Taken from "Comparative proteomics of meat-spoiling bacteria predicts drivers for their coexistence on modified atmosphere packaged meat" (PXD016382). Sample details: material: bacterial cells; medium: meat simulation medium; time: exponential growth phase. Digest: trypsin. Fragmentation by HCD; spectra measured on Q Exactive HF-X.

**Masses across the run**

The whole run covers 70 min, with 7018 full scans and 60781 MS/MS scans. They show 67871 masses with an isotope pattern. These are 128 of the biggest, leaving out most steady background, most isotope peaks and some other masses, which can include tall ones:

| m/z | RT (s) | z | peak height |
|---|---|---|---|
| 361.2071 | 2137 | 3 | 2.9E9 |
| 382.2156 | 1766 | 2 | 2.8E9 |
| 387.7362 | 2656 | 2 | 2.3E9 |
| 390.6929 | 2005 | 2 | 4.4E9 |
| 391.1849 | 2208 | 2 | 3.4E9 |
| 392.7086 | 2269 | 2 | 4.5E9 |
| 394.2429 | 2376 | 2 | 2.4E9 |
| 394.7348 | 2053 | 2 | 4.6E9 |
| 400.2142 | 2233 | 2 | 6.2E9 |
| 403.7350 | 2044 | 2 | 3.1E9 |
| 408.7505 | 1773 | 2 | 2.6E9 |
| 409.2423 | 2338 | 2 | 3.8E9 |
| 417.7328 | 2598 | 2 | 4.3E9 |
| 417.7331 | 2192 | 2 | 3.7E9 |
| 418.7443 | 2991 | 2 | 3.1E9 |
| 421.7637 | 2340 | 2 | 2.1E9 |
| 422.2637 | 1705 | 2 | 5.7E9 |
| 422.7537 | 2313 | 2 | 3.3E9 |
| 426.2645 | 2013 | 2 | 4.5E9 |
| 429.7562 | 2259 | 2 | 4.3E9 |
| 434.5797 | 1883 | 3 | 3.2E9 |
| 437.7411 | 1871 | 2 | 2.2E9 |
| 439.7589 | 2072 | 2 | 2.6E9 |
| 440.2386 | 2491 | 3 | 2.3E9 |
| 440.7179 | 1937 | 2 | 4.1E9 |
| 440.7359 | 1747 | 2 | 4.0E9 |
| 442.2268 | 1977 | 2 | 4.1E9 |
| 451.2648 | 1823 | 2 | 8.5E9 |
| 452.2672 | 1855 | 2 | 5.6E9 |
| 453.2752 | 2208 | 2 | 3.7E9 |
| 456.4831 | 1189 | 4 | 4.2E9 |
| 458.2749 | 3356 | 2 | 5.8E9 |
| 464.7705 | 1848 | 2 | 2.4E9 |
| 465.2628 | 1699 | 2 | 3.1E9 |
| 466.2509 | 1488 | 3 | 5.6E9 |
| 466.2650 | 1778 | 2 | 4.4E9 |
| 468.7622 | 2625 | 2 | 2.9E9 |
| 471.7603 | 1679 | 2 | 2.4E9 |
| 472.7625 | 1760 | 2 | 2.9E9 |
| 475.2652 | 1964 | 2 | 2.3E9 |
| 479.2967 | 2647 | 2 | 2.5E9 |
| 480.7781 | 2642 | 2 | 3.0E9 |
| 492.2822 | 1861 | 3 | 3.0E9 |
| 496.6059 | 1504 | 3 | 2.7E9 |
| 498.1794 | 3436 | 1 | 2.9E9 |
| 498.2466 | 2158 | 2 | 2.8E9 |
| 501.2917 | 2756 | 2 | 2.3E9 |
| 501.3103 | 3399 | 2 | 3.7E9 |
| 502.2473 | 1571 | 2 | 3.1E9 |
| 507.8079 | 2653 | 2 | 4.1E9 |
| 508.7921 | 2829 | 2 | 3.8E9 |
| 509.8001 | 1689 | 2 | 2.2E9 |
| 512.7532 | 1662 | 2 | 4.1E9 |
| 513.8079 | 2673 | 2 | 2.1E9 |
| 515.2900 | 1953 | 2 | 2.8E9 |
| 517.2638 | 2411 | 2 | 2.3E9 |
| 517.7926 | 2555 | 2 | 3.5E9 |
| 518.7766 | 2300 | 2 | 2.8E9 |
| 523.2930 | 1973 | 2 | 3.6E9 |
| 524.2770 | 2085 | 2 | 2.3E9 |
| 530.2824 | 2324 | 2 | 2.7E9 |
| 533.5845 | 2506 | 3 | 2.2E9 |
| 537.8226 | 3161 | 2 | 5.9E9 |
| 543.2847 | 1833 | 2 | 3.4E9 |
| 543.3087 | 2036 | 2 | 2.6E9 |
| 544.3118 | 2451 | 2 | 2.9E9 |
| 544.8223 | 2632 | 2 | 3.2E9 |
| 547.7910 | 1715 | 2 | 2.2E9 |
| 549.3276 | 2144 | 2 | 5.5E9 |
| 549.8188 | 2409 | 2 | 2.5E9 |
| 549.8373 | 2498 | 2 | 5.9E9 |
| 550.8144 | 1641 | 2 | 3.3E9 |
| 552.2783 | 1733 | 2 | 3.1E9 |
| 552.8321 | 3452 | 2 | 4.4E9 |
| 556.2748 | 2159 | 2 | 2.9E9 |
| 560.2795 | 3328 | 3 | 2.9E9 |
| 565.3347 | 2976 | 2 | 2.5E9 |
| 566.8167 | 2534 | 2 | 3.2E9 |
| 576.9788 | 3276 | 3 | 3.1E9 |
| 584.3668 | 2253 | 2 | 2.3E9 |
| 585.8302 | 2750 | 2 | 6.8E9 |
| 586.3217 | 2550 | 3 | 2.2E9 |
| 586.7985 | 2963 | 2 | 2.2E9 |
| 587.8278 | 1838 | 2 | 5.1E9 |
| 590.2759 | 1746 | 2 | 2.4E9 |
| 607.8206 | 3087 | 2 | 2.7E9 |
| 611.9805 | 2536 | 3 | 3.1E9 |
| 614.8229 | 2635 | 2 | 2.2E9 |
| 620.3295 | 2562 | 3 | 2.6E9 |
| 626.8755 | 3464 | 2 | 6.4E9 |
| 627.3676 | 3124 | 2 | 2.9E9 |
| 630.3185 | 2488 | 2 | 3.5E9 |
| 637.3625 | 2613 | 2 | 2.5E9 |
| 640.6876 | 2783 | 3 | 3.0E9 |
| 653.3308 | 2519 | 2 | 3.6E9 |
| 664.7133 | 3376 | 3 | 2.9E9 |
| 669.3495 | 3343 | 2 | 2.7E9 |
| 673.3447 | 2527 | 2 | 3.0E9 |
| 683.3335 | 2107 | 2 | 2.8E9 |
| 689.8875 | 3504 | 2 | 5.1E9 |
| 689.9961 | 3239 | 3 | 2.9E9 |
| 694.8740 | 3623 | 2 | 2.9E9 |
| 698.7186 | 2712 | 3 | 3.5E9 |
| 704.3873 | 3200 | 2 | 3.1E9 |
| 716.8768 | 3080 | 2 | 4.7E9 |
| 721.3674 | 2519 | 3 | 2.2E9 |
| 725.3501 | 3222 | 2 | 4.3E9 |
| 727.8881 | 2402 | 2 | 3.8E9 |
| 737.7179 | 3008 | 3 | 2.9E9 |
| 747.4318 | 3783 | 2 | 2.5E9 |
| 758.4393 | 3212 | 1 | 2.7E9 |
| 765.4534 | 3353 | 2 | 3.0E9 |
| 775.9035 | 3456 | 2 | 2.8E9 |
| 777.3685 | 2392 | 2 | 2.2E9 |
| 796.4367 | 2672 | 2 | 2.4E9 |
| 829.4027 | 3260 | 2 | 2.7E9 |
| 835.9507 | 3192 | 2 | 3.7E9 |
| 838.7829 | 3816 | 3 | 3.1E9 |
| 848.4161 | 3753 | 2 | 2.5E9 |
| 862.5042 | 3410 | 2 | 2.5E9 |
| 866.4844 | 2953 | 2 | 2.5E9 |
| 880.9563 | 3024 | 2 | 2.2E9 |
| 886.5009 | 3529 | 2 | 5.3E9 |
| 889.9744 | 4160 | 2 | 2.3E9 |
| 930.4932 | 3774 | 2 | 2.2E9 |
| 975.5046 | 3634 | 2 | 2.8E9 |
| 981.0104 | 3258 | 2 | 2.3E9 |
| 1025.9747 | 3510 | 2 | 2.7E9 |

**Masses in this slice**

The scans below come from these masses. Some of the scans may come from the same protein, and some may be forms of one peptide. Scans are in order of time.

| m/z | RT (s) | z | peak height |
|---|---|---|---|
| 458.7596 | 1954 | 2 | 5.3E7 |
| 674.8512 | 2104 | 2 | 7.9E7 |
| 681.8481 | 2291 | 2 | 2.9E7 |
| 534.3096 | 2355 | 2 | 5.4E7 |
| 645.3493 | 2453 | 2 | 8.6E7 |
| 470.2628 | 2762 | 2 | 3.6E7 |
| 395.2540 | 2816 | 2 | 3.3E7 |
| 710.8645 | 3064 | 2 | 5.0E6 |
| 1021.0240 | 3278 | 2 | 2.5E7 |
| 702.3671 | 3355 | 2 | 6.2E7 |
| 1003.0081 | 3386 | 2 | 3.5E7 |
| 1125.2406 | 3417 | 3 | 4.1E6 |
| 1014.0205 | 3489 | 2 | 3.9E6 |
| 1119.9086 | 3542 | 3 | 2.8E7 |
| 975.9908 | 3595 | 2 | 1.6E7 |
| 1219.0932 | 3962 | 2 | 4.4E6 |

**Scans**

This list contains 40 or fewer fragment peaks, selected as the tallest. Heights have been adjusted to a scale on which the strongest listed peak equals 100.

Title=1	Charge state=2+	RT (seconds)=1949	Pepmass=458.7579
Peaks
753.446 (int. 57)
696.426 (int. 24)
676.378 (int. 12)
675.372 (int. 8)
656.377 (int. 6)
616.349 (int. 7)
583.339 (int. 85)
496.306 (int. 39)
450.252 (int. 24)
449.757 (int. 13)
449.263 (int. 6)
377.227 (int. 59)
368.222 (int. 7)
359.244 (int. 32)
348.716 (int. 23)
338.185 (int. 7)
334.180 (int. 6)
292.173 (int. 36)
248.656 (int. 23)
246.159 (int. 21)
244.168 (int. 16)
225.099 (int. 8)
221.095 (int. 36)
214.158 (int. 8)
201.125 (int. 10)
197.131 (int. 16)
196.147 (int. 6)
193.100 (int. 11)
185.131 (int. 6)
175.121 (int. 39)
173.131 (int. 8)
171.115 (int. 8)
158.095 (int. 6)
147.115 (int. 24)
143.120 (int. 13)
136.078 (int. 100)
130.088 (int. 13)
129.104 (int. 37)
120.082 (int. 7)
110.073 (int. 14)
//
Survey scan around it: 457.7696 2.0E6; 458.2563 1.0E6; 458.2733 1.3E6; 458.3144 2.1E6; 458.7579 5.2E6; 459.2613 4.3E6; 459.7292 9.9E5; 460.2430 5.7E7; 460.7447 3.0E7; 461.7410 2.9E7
Ion assignments:
175.12: y1
246.16: y2
359.24: y3
496.31: y4
248.66: y4²⁺
583.34: y5
292.17: y5²⁺
696.43: y6
348.72: y6²⁺
753.45: y7
377.23: y7²⁺
221.10: b2
334.18: b3
158.10: y1-NH3
368.22: y7-H2O²⁺
193.10: a2
449.76: prec-H2O²⁺
143.12: internal GL-CO
171.12: internal GL
173.13: internal LS-CO
185.13: internal LA
201.13: internal LS
225.10: internal SH
338.19: internal LSH
110.07: immonium H
136.08: immonium Y
Matches:
- YGLSHLAR [99%]
Source protein: Histidinol-phosphate aminotransferase (hisC, A0AB35FY59)

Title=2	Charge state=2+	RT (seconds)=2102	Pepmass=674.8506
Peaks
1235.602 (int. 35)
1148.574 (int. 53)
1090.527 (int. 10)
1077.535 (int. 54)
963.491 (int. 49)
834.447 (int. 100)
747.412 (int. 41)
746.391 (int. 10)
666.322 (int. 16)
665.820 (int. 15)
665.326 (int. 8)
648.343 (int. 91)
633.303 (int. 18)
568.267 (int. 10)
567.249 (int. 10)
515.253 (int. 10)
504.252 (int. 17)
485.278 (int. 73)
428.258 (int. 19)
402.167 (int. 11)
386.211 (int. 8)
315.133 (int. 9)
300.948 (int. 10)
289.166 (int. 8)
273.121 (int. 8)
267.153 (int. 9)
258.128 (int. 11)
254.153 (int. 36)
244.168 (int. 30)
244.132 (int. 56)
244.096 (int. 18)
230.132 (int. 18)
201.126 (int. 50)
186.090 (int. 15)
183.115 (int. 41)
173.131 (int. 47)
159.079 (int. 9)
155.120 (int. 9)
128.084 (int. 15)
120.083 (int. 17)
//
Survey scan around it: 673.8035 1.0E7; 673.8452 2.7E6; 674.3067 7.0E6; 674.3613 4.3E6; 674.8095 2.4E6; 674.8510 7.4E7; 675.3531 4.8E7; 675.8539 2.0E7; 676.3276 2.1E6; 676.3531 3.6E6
Ion assignments:
244.17: y2
428.26: y4
485.28: y5
648.34: y6
747.41: y7
834.45: y8
963.49: y9
1077.54: y10
1148.57: y11
1235.60: y12
201.13: b2
386.21: b4
515.25: b5
183.12: b2-H2O
254.15: b3-H2O
173.13: a2
159.08: internal SA
186.09: internal AN
244.10: internal NE
273.12: internal SAN
315.13: internal ANE
402.17: internal SANE
Matches:
- LSANESVYGPSPK [99%]
Source protein: Histidinol-phosphate aminotransferase (hisC, A0AB35FY59)

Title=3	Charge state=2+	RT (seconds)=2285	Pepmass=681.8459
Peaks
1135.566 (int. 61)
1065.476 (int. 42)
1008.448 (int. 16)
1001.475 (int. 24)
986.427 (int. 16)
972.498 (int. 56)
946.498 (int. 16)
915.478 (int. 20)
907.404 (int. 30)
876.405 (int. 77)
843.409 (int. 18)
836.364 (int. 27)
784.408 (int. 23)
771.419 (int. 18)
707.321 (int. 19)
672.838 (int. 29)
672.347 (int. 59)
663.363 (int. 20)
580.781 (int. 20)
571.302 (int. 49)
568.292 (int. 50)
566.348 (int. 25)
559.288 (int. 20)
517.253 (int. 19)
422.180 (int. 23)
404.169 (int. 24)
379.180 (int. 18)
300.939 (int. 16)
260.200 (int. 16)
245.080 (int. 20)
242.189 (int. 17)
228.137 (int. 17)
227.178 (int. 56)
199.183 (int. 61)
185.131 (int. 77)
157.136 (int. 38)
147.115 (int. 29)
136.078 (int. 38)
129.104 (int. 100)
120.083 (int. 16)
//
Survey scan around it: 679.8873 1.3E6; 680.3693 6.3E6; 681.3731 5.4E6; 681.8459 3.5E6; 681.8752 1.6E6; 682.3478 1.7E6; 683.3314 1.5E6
Ion assignments:
379.18: y3
707.32: y6
836.36: y7
907.40: y8
1008.45: y9
1065.48: y10
185.13: b2
843.41: y8-CH4SO
1001.48: y10-CH4SO
580.78: y11-H2O²⁺
157.14: a2
672.84: prec-H2O²⁺
Matches:
- IALGTAEDNVGM[+15.9949]R [99%]
Source protein: Histidinol-phosphate aminotransferase (hisC, A0AB35FY59)
Probable co-eluting peptide: ILYGGSVTPNNAR, 2+, precursor 681.37. Ions: b2 227.18, y5 571.30, y6 672.35, y7 771.42, y9 915.48, y10 972.50, y11 1135.57

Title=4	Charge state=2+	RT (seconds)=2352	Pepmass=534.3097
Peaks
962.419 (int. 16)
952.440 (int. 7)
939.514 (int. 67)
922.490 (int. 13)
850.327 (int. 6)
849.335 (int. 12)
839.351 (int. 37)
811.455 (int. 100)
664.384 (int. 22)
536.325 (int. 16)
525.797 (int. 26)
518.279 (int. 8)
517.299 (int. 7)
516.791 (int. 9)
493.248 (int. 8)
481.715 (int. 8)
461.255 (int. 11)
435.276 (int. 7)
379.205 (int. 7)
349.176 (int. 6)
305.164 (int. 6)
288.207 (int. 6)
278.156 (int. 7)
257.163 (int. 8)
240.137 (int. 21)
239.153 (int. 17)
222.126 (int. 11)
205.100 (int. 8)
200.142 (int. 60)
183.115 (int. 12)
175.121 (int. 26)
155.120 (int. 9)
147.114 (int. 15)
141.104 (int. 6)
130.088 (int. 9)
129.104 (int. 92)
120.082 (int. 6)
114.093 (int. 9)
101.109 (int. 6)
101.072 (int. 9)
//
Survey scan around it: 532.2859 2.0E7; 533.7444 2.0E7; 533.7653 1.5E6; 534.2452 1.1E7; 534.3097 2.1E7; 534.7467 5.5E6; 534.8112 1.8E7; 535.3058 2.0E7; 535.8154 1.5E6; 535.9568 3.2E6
Ion assignments:
175.12: y1
288.21: y2
435.28: y3
536.33: y4
664.38: y5
811.46: y6
939.51: y7
257.16: b2
922.49: y7-NH3
461.26: y7-H2O²⁺
239.15: b2-H2O
240.14: b2-NH3
101.11: a1
525.80: prec-NH3²⁺
101.07: immonium Q
120.08: immonium F
Matches:
- KQFQTFLR [99%]
Source protein: Histidinol-phosphate aminotransferase (hisC, A0AB35FY59)

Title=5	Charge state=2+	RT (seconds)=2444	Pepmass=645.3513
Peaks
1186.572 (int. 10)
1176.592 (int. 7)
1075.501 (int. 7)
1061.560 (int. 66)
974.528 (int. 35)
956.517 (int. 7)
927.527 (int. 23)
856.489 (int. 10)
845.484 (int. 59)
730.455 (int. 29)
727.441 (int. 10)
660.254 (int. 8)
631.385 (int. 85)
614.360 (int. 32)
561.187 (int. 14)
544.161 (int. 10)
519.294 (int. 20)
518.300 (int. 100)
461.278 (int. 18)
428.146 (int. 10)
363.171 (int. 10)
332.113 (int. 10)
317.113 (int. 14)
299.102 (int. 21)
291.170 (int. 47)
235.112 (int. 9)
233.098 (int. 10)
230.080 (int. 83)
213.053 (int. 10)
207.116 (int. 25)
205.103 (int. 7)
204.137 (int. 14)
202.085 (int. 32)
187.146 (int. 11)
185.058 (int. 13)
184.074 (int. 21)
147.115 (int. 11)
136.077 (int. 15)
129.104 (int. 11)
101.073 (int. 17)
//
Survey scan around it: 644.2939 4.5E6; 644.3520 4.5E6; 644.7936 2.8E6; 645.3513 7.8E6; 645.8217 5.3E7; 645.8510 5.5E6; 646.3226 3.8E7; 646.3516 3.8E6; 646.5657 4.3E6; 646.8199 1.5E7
Ion assignments:
147.12: y1
614.36: y6
727.44: y7
856.49: y8
927.53: y9
235.11: b2
363.17: b3
129.10: y1-H2O
519.29: y10-H2O²⁺
207.12: a2
101.07: immonium Q
136.08: immonium Y
Matches:
- AYQAELPAEAVK [99%]
Source protein: Histidinol-phosphate aminotransferase (hisC, A0AB35FY59)

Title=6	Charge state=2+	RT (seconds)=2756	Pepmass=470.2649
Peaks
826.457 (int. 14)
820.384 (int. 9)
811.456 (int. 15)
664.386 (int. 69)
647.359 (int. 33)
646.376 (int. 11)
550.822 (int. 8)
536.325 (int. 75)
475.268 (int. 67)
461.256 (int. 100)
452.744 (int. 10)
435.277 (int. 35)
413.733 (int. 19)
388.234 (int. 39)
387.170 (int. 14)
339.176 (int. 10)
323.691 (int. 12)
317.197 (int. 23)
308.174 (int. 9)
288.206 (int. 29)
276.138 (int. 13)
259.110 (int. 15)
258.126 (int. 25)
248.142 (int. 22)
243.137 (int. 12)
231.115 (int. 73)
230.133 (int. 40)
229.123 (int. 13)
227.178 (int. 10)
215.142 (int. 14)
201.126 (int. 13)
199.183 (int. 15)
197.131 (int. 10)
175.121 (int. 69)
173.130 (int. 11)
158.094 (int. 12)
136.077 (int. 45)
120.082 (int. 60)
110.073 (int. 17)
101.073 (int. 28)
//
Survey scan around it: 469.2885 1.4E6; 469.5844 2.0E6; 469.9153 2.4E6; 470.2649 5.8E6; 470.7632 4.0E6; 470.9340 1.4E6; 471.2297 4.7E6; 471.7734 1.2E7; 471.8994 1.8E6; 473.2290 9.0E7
Against scan 4, this peptide measures about 128.09 Da lighter. Shared peaks include that scan's y1, y2, y3, y4, y5 and y6.
Ion assignments:
175.12: y1
288.21: y2
435.28: y3
536.33: y4
664.39: y5
811.46: y6
276.14: b2
158.09: y1-NH3
646.38: y5-H2O
647.36: y5-NH3
323.69: y5-H2O²⁺
258.13: b2-H2O
259.11: b2-NH3
387.17: b3-NH3
101.07: a1
248.14: a2
461.26: prec-H2O²⁺
120.08: immonium F
Matches:
- QFQTFLR [90%]
Source protein: Histidinol-phosphate aminotransferase (hisC, A0AB35FY59)
Probable co-eluting peptide: GIHSFYNLSAAAR, 3+, precursor 469.58. Ions: b3 308.17, y3 317.20, y4 388.23, y5 475.27

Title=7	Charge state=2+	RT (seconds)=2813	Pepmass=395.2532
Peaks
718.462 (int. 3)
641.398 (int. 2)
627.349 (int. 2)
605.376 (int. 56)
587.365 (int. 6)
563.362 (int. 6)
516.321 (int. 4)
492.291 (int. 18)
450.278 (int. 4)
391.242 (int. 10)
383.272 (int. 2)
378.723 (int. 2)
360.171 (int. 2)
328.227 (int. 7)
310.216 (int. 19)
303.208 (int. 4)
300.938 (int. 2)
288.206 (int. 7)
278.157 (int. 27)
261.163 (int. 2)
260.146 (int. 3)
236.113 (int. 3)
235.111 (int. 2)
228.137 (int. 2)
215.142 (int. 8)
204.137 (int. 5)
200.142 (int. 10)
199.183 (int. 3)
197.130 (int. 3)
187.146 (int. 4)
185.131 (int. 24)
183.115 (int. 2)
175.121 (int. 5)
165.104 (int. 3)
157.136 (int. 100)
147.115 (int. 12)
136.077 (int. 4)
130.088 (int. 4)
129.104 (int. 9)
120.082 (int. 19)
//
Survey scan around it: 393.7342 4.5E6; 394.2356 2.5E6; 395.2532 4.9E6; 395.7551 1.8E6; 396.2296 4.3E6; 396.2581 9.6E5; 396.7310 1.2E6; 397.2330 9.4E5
Ion assignments:
147.12: y1
278.16: y2
391.24: y3
492.29: y4
605.38: y5
718.46: y6
185.13: b2
129.10: y1-H2O
130.09: y1-NH3
260.15: y2-H2O
587.37: y5-H2O
157.14: a2
187.15: internal LT-CO
197.13: internal LT-H2O
215.14: internal LT
310.22: internal ILT-H2O
328.23: internal ILT
Matches:
- AILTIMK [99%]
Source protein: Histidinol-phosphate aminotransferase (hisC, A0AB35FY59)

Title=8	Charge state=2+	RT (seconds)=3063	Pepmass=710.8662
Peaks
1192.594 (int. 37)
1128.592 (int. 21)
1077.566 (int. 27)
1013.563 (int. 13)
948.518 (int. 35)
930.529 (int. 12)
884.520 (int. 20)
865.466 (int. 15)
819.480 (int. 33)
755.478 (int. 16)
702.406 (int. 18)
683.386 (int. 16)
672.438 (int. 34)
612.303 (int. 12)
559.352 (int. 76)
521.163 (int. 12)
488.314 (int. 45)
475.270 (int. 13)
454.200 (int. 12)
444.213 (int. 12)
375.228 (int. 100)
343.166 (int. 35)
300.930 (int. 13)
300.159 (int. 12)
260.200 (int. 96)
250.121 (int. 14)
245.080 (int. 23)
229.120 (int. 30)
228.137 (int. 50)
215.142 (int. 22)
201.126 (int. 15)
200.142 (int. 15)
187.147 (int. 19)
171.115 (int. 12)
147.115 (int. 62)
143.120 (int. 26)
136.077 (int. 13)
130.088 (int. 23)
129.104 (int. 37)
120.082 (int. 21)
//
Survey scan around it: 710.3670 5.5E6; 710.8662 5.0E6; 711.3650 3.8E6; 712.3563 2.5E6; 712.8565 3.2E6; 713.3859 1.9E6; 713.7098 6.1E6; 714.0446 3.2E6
Ion assignments:
147.12: y1
260.20: y2
375.23: y3
488.31: y4
559.35: y5
672.44: y6
819.48: y7
948.52: y8
1077.57: y9
1192.59: y10
228.14: b3
343.17: b4
129.10: y1-H2O
130.09: y1-NH3
755.48: y7-CH4SO
884.52: y8-CH4SO
1013.56: y9-CH4SO
1128.59: y10-CH4SO
454.20: b5-H2O
200.14: a3
143.12: internal GL-CO
171.12: internal GL
201.13: internal LD-CO
229.12: internal LD
245.08: internal DE
300.16: internal AID
521.16: internal DEEM[+15.9949]
Matches:
- GGLDEEM[+15.9949]IAIDLK as its M+1 isotope [99%]
Source protein: Bacteriocin immunity protein (KII88_04695, A0AB35FZ65)

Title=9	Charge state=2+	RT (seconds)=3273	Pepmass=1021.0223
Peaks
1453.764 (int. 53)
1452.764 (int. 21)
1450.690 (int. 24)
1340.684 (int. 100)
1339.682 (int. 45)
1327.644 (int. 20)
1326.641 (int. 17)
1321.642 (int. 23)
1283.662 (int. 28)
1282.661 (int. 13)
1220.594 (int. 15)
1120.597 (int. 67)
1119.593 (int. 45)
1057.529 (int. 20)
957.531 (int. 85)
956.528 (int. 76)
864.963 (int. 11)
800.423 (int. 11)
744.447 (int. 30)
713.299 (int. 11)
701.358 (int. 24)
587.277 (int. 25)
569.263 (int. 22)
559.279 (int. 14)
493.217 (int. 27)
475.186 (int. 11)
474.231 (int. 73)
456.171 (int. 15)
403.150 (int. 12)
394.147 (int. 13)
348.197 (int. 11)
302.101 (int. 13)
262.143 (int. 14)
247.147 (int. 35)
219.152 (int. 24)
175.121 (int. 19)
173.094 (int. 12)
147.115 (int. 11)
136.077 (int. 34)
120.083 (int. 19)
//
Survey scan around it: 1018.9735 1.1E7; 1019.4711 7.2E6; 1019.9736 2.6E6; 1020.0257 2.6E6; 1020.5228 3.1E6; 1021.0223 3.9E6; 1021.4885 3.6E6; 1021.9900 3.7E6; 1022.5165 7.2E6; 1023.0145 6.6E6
Ion assignments:
175.12: y1
744.45: y7
956.53: y9
1119.59: y10
1282.66: y11
1339.68: y12
1452.76: y13
173.09: b2
587.28: b6
569.26: b6-H2O
559.28: a6
302.10: internal ADD
403.15: internal TADD
136.08: immonium Y
957.53: y9 iso1
1120.60: y10 iso1
1283.66: y11 iso1
1340.68: y12 iso1
1453.76: y13 iso1
Matches:
- ATADDILGYYPDGQATVLR as its M+2 isotope [90%]
Source protein: Histidinol-phosphate aminotransferase (hisC, A0AB35FY59)

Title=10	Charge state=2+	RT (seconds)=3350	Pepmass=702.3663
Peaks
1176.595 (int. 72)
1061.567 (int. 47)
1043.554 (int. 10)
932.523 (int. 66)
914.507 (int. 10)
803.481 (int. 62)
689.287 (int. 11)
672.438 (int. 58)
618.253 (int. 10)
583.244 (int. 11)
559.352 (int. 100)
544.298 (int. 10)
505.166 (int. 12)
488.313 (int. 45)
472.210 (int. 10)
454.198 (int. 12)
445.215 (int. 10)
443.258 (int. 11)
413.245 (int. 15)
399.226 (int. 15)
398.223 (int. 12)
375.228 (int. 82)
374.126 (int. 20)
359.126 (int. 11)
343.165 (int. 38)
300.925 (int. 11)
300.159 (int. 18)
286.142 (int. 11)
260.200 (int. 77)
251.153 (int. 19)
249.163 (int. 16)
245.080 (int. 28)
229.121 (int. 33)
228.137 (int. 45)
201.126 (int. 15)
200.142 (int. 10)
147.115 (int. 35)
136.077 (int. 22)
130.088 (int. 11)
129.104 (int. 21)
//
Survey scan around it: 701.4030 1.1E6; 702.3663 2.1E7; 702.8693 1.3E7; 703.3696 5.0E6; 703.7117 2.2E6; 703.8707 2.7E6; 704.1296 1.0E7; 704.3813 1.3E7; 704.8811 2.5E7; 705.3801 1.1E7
Ion assignments:
147.12: y1
260.20: y2
375.23: y3
488.31: y4
559.35: y5
672.44: y6
803.48: y7
932.52: y8
1061.57: y9
1176.60: y10
228.14: b3
343.17: b4
472.21: b5
129.10: y1-H2O
130.09: y1-NH3
914.51: y8-H2O
1043.55: y9-H2O
454.20: b5-H2O
583.24: b6-H2O
200.14: a3
201.13: internal LD-CO
229.12: internal LD
245.08: internal DE
286.14: internal GLD
300.16: internal AID
374.13: internal DEE
413.25: internal IAID
445.22: internal EMIA
505.17: internal DEEM
Matches:
- GGLDEEMIAIDLK [99%]
Source protein: Bacteriocin immunity protein (KII88_04695, A0AB35FZ65)

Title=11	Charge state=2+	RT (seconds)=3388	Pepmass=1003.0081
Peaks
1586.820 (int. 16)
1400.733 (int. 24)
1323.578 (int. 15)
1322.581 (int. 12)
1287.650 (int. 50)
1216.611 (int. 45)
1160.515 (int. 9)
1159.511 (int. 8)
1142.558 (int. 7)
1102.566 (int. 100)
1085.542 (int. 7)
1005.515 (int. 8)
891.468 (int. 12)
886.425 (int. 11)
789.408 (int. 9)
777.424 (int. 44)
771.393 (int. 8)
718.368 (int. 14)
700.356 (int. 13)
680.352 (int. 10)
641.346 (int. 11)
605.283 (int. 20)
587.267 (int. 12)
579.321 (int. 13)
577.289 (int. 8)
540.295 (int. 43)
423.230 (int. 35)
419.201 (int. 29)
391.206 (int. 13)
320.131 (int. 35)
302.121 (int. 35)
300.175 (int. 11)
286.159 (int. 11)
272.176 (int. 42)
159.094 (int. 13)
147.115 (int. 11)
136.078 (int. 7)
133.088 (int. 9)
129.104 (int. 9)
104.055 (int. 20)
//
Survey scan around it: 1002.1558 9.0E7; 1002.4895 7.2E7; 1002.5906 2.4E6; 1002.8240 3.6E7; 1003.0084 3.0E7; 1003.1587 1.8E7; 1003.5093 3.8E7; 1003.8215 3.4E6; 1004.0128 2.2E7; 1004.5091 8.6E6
Ion assignments:
147.12: y1
423.23: y3
579.32: y5
777.42: y7
891.47: y8
1005.52: y9
1102.57: y10
1216.61: y11
1287.65: y12
1400.73: y13
1586.82: y14
320.13: b3
419.20: b4
605.28: b5
718.37: b6
789.41: b7
129.10: y1-H2O
1085.54: y10-NH3
302.12: b3-H2O
587.27: b5-H2O
700.36: b6-H2O
771.39: b7-H2O
886.43: b8-NH3
391.21: a4
577.29: a5
286.16: internal VW
300.18: internal WL
104.06: immonium M
159.09: immonium W
Matches:
- TSMVWLANPNNPTGVFEK [99%]
Source protein: Histidinol-phosphate aminotransferase (hisC, A0AB35FY59)

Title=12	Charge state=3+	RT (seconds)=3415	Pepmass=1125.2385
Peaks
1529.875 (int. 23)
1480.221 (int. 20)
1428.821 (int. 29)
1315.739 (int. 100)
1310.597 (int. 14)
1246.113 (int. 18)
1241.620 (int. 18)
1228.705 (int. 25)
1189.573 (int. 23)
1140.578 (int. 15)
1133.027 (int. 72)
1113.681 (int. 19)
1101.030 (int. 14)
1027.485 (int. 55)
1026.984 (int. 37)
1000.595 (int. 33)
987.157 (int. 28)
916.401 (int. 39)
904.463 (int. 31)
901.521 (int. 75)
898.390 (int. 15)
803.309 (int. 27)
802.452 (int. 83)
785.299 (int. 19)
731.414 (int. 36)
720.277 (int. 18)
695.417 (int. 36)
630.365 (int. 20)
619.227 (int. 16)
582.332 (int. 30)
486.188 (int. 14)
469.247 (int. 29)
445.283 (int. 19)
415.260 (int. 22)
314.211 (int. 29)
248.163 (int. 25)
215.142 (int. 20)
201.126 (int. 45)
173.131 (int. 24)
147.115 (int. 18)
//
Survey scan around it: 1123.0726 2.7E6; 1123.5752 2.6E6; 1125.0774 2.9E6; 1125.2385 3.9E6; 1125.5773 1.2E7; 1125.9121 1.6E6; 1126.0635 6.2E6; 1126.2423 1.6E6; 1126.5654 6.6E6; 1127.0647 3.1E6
Ion assignments:
147.12: y1
248.16: y2
1140.58: y10
1026.98: y18²⁺
1133.03: y20²⁺
1189.57: y21²⁺
1246.11: y22²⁺
1480.22: y27²⁺
201.13: b2
314.21: b3
415.26: b4
1101.03: y20-CH4SO²⁺
173.13: a2
469.25: internal PGSNI
582.33: internal PGSNII
1027.49: y18²⁺ iso1
Matches:
- TVLTPGSNIIIPDPTFGEYAM[+15.9949]HAQIEQADTK [90%]
Source protein: Histidinol-phosphate aminotransferase (hisC, A0AB35FY59)
Probable co-eluting peptide: SGETEDTTISDLVVATNAGQIK, 2+, precursor 1125.08. Ions: y4 445.28, b6 619.23, y6 630.37, b7 720.28, y7 731.41, y8 802.45, y9 901.52, y10 1000.60, y11 1113.68, y12 1228.71, y13 1315.74, y14 1428.82, y15 1529.88

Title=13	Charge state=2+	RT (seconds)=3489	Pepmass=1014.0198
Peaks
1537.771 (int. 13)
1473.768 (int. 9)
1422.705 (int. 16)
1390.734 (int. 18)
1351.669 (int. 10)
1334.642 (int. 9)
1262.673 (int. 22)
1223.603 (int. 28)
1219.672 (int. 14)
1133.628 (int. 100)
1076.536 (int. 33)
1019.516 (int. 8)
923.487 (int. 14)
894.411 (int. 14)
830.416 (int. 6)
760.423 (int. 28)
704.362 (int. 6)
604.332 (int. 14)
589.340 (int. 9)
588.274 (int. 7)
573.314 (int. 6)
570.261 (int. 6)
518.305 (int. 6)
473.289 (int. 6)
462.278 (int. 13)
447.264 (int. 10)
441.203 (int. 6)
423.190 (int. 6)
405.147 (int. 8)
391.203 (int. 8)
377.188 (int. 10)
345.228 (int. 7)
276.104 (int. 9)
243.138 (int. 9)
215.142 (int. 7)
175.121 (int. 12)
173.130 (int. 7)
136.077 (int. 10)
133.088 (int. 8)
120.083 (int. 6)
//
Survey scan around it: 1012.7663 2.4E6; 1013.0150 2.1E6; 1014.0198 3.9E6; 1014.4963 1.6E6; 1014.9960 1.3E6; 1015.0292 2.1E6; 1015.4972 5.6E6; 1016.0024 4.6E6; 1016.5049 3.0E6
Ion assignments:
175.12: y1
345.23: y3
473.29: y4
604.33: y5
760.42: y7
923.49: y8
1133.63: y10
1262.67: y11
1390.73: y12
1537.77: y13
377.19: b4
894.41: b8
1473.77: y13-CH4SO
573.31: b6-CH4SO
830.42: b8-CH4SO
276.10: internal M[+15.9949]Q
391.20: internal GYGI
405.15: internal M[+15.9949]QE
136.08: immonium Y
Matches:
- VGYGIM[+15.9949]QEPLYGVMQAVR [99%]
Source protein: Histidinol-phosphate aminotransferase (hisC, A0AB35FY59)
Probable co-eluting peptide: ELESFAQFGSDLDAATQAK, 2+, precursor 1014.50. Ions: b2 243.14, y4 447.26, y6 589.34, y7 704.36, y10 1019.52, y11 1076.54, y12 1223.60, y13 1351.67, y14 1422.71

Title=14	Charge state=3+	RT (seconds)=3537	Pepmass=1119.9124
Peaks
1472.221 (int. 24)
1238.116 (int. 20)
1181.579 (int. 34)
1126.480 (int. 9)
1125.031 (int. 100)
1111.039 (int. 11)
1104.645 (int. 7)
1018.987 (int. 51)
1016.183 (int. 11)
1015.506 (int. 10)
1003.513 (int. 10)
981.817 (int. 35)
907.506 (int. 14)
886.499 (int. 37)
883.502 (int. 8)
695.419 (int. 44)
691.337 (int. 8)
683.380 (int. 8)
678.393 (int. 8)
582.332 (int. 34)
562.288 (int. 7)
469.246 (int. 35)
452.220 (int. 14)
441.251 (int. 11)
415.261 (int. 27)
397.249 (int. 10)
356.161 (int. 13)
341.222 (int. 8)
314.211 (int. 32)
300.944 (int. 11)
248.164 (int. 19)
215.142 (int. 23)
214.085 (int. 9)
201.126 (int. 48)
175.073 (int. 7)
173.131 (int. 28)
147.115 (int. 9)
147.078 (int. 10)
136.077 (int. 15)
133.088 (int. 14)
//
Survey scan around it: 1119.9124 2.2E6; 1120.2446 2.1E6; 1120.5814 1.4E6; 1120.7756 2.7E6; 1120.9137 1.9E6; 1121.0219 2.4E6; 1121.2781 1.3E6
Compared with scan 12, this peptide measures about 15.98 Da lighter. Recurring here: scan 12's b2, b3, b4, y1 and y2. Shifted by that mass, divided by the ion's charge: scan 12's y18²⁺ to 1018.99, y20²⁺ to 1125.03, y21²⁺ to 1181.58, y22²⁺ to 1238.12, y27²⁺ to 1472.22.
Ion assignments:
147.12: y1
248.16: y2
562.29: y5
691.34: y6
1003.51: y9
1018.99: y18²⁺
1125.03: y20²⁺
1181.58: y21²⁺
1238.12: y22²⁺
1472.22: y27²⁺
1015.51: y28³⁺
201.13: b2
314.21: b3
415.26: b4
883.50: b9
397.25: b4-H2O
173.13: a2
215.14: internal LT
341.22: internal NII
356.16: internal PGSN
469.25: internal PGSNI
582.33: internal PGSNII
136.08: immonium Y
Matches:
- TVLTPGSNIIIPDPTFGEYAMHAQIEQADTK [90%]
Source protein: Histidinol-phosphate aminotransferase (hisC, A0AB35FY59)

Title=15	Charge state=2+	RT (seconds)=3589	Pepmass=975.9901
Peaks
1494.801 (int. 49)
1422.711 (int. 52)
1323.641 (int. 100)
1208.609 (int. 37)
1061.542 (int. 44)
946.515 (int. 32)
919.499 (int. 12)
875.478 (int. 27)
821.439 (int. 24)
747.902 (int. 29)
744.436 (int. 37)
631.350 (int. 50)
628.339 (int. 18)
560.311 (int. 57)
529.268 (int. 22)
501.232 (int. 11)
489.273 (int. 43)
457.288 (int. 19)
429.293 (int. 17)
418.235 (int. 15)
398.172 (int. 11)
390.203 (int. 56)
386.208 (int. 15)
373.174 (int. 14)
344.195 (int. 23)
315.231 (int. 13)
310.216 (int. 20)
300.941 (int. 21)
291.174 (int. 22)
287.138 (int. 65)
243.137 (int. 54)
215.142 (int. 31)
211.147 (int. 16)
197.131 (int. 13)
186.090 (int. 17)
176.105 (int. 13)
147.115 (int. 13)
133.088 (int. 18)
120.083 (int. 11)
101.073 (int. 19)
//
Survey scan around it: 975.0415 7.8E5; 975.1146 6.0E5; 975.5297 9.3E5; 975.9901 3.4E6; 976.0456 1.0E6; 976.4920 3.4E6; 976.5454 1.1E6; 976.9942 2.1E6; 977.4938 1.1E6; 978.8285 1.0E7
Ion assignments:
147.12: y1
390.20: y3
489.27: y4
560.31: y5
631.35: y6
744.44: y7
875.48: y8
946.52: y9
1061.54: y10
1208.61: y11
1323.64: y12
1422.71: y13
243.14: b2
529.27: b5
628.34: b6
373.17: y3-NH3
215.14: a2
186.09: internal GQ
287.14: internal TGQ
386.21: internal TGQV
101.07: immonium Q
120.08: immonium F
Matches:
- LETGQVDFDAMLAAVNEK [99%]
Source protein: Histidinol-phosphate aminotransferase (hisC, A0AB35FY59)

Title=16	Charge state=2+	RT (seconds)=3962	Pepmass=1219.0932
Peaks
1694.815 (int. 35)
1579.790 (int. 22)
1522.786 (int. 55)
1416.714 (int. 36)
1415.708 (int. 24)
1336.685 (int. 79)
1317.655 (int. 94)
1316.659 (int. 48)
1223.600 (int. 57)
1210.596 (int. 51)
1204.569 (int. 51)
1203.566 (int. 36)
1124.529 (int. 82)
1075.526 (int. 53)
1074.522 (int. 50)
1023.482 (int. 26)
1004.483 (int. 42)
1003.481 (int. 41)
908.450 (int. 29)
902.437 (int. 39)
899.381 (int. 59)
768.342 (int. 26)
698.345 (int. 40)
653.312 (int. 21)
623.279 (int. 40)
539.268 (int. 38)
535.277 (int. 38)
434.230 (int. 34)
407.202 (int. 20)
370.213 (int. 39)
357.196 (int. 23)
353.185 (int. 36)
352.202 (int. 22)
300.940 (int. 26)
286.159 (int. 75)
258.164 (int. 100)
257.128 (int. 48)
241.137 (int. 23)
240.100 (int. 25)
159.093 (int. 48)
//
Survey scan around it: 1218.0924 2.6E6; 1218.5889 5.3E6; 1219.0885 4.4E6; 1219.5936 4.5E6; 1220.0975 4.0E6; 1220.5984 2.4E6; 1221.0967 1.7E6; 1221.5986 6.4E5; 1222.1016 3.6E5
Ion assignments:
407.20: y3
623.28: y5
908.45: y8
1023.48: y9
1124.53: y10
1223.60: y11
1336.69: y12
1522.79: y14
240.10: b2
353.19: b3
539.27: b4
768.34: b6
159.09: immonium W
Matches:
- [-17.0265]-QQLWDNM[+15.9949]SVLVTDATLSEMEK [90%]
Source protein: Bacteriocin immunity protein (KII88_04695, A0AB35FZ65)
Probable co-eluting peptide: WVANDGVDYVLEATGFYTSAEK, 2+, precursor 1218.09. Ions: b2 286.16, b3 357.20, y4 434.23, y5 535.28, y6 698.35, y8 902.44, y9 1003.48, y10 1074.52, y11 1203.57, y12 1316.66

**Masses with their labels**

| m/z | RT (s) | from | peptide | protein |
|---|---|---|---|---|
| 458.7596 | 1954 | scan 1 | YGLSHLAR | hisC |
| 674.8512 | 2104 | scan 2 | LSANESVYGPSPK | hisC |
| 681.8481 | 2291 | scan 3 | IALGTAEDNVGM[+15.9949]R | hisC |
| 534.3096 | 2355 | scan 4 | KQFQTFLR | hisC |
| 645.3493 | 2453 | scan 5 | AYQAELPAEAVK | hisC |
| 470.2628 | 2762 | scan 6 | QFQTFLR | hisC |
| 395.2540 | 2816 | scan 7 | AILTIMK | hisC |
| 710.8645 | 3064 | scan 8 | GGLDEEM[+15.9949]IAIDLK as its M+1 isotope | Bacteriocin immunity protein (A0AB35FZ65) |
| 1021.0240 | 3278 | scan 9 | ATADDILGYYPDGQATVLR as its M+2 isotope | hisC |
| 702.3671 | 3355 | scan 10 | GGLDEEMIAIDLK | Bacteriocin immunity protein (A0AB35FZ65) |
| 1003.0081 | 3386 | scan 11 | TSMVWLANPNNPTGVFEK | hisC |
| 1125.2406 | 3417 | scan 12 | TVLTPGSNIIIPDPTFGEYAM[+15.9949]HAQIEQADTK | hisC |
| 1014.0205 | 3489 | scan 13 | VGYGIM[+15.9949]QEPLYGVMQAVR | hisC |
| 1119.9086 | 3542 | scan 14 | TVLTPGSNIIIPDPTFGEYAMHAQIEQADTK | hisC |
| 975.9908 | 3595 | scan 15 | LETGQVDFDAMLAAVNEK | hisC |
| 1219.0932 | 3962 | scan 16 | [-17.0265]-QQLWDNM[+15.9949]SVLVTDATLSEMEK | Bacteriocin immunity protein (A0AB35FZ65) |

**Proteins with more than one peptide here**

- Scans 1, 2, 3, 4, 5, 6, 7, 9, 11, 12, 13, 14 and 15: 12 peptides of Histidinol-phosphate aminotransferase (hisC, A0AB35FY59). These scans cover residues 10-21, 24-44, 51-69, 99-129, 135-170, 231-248, 283-290, 336-348 and 350-356 of its 356 residues.
- Scans 8, 10 and 16: 2 peptides of Bacteriocin immunity protein (KII88_04695, A0AB35FZ65). These scans cover residues 6-26 and 38-50 of its 100 residues.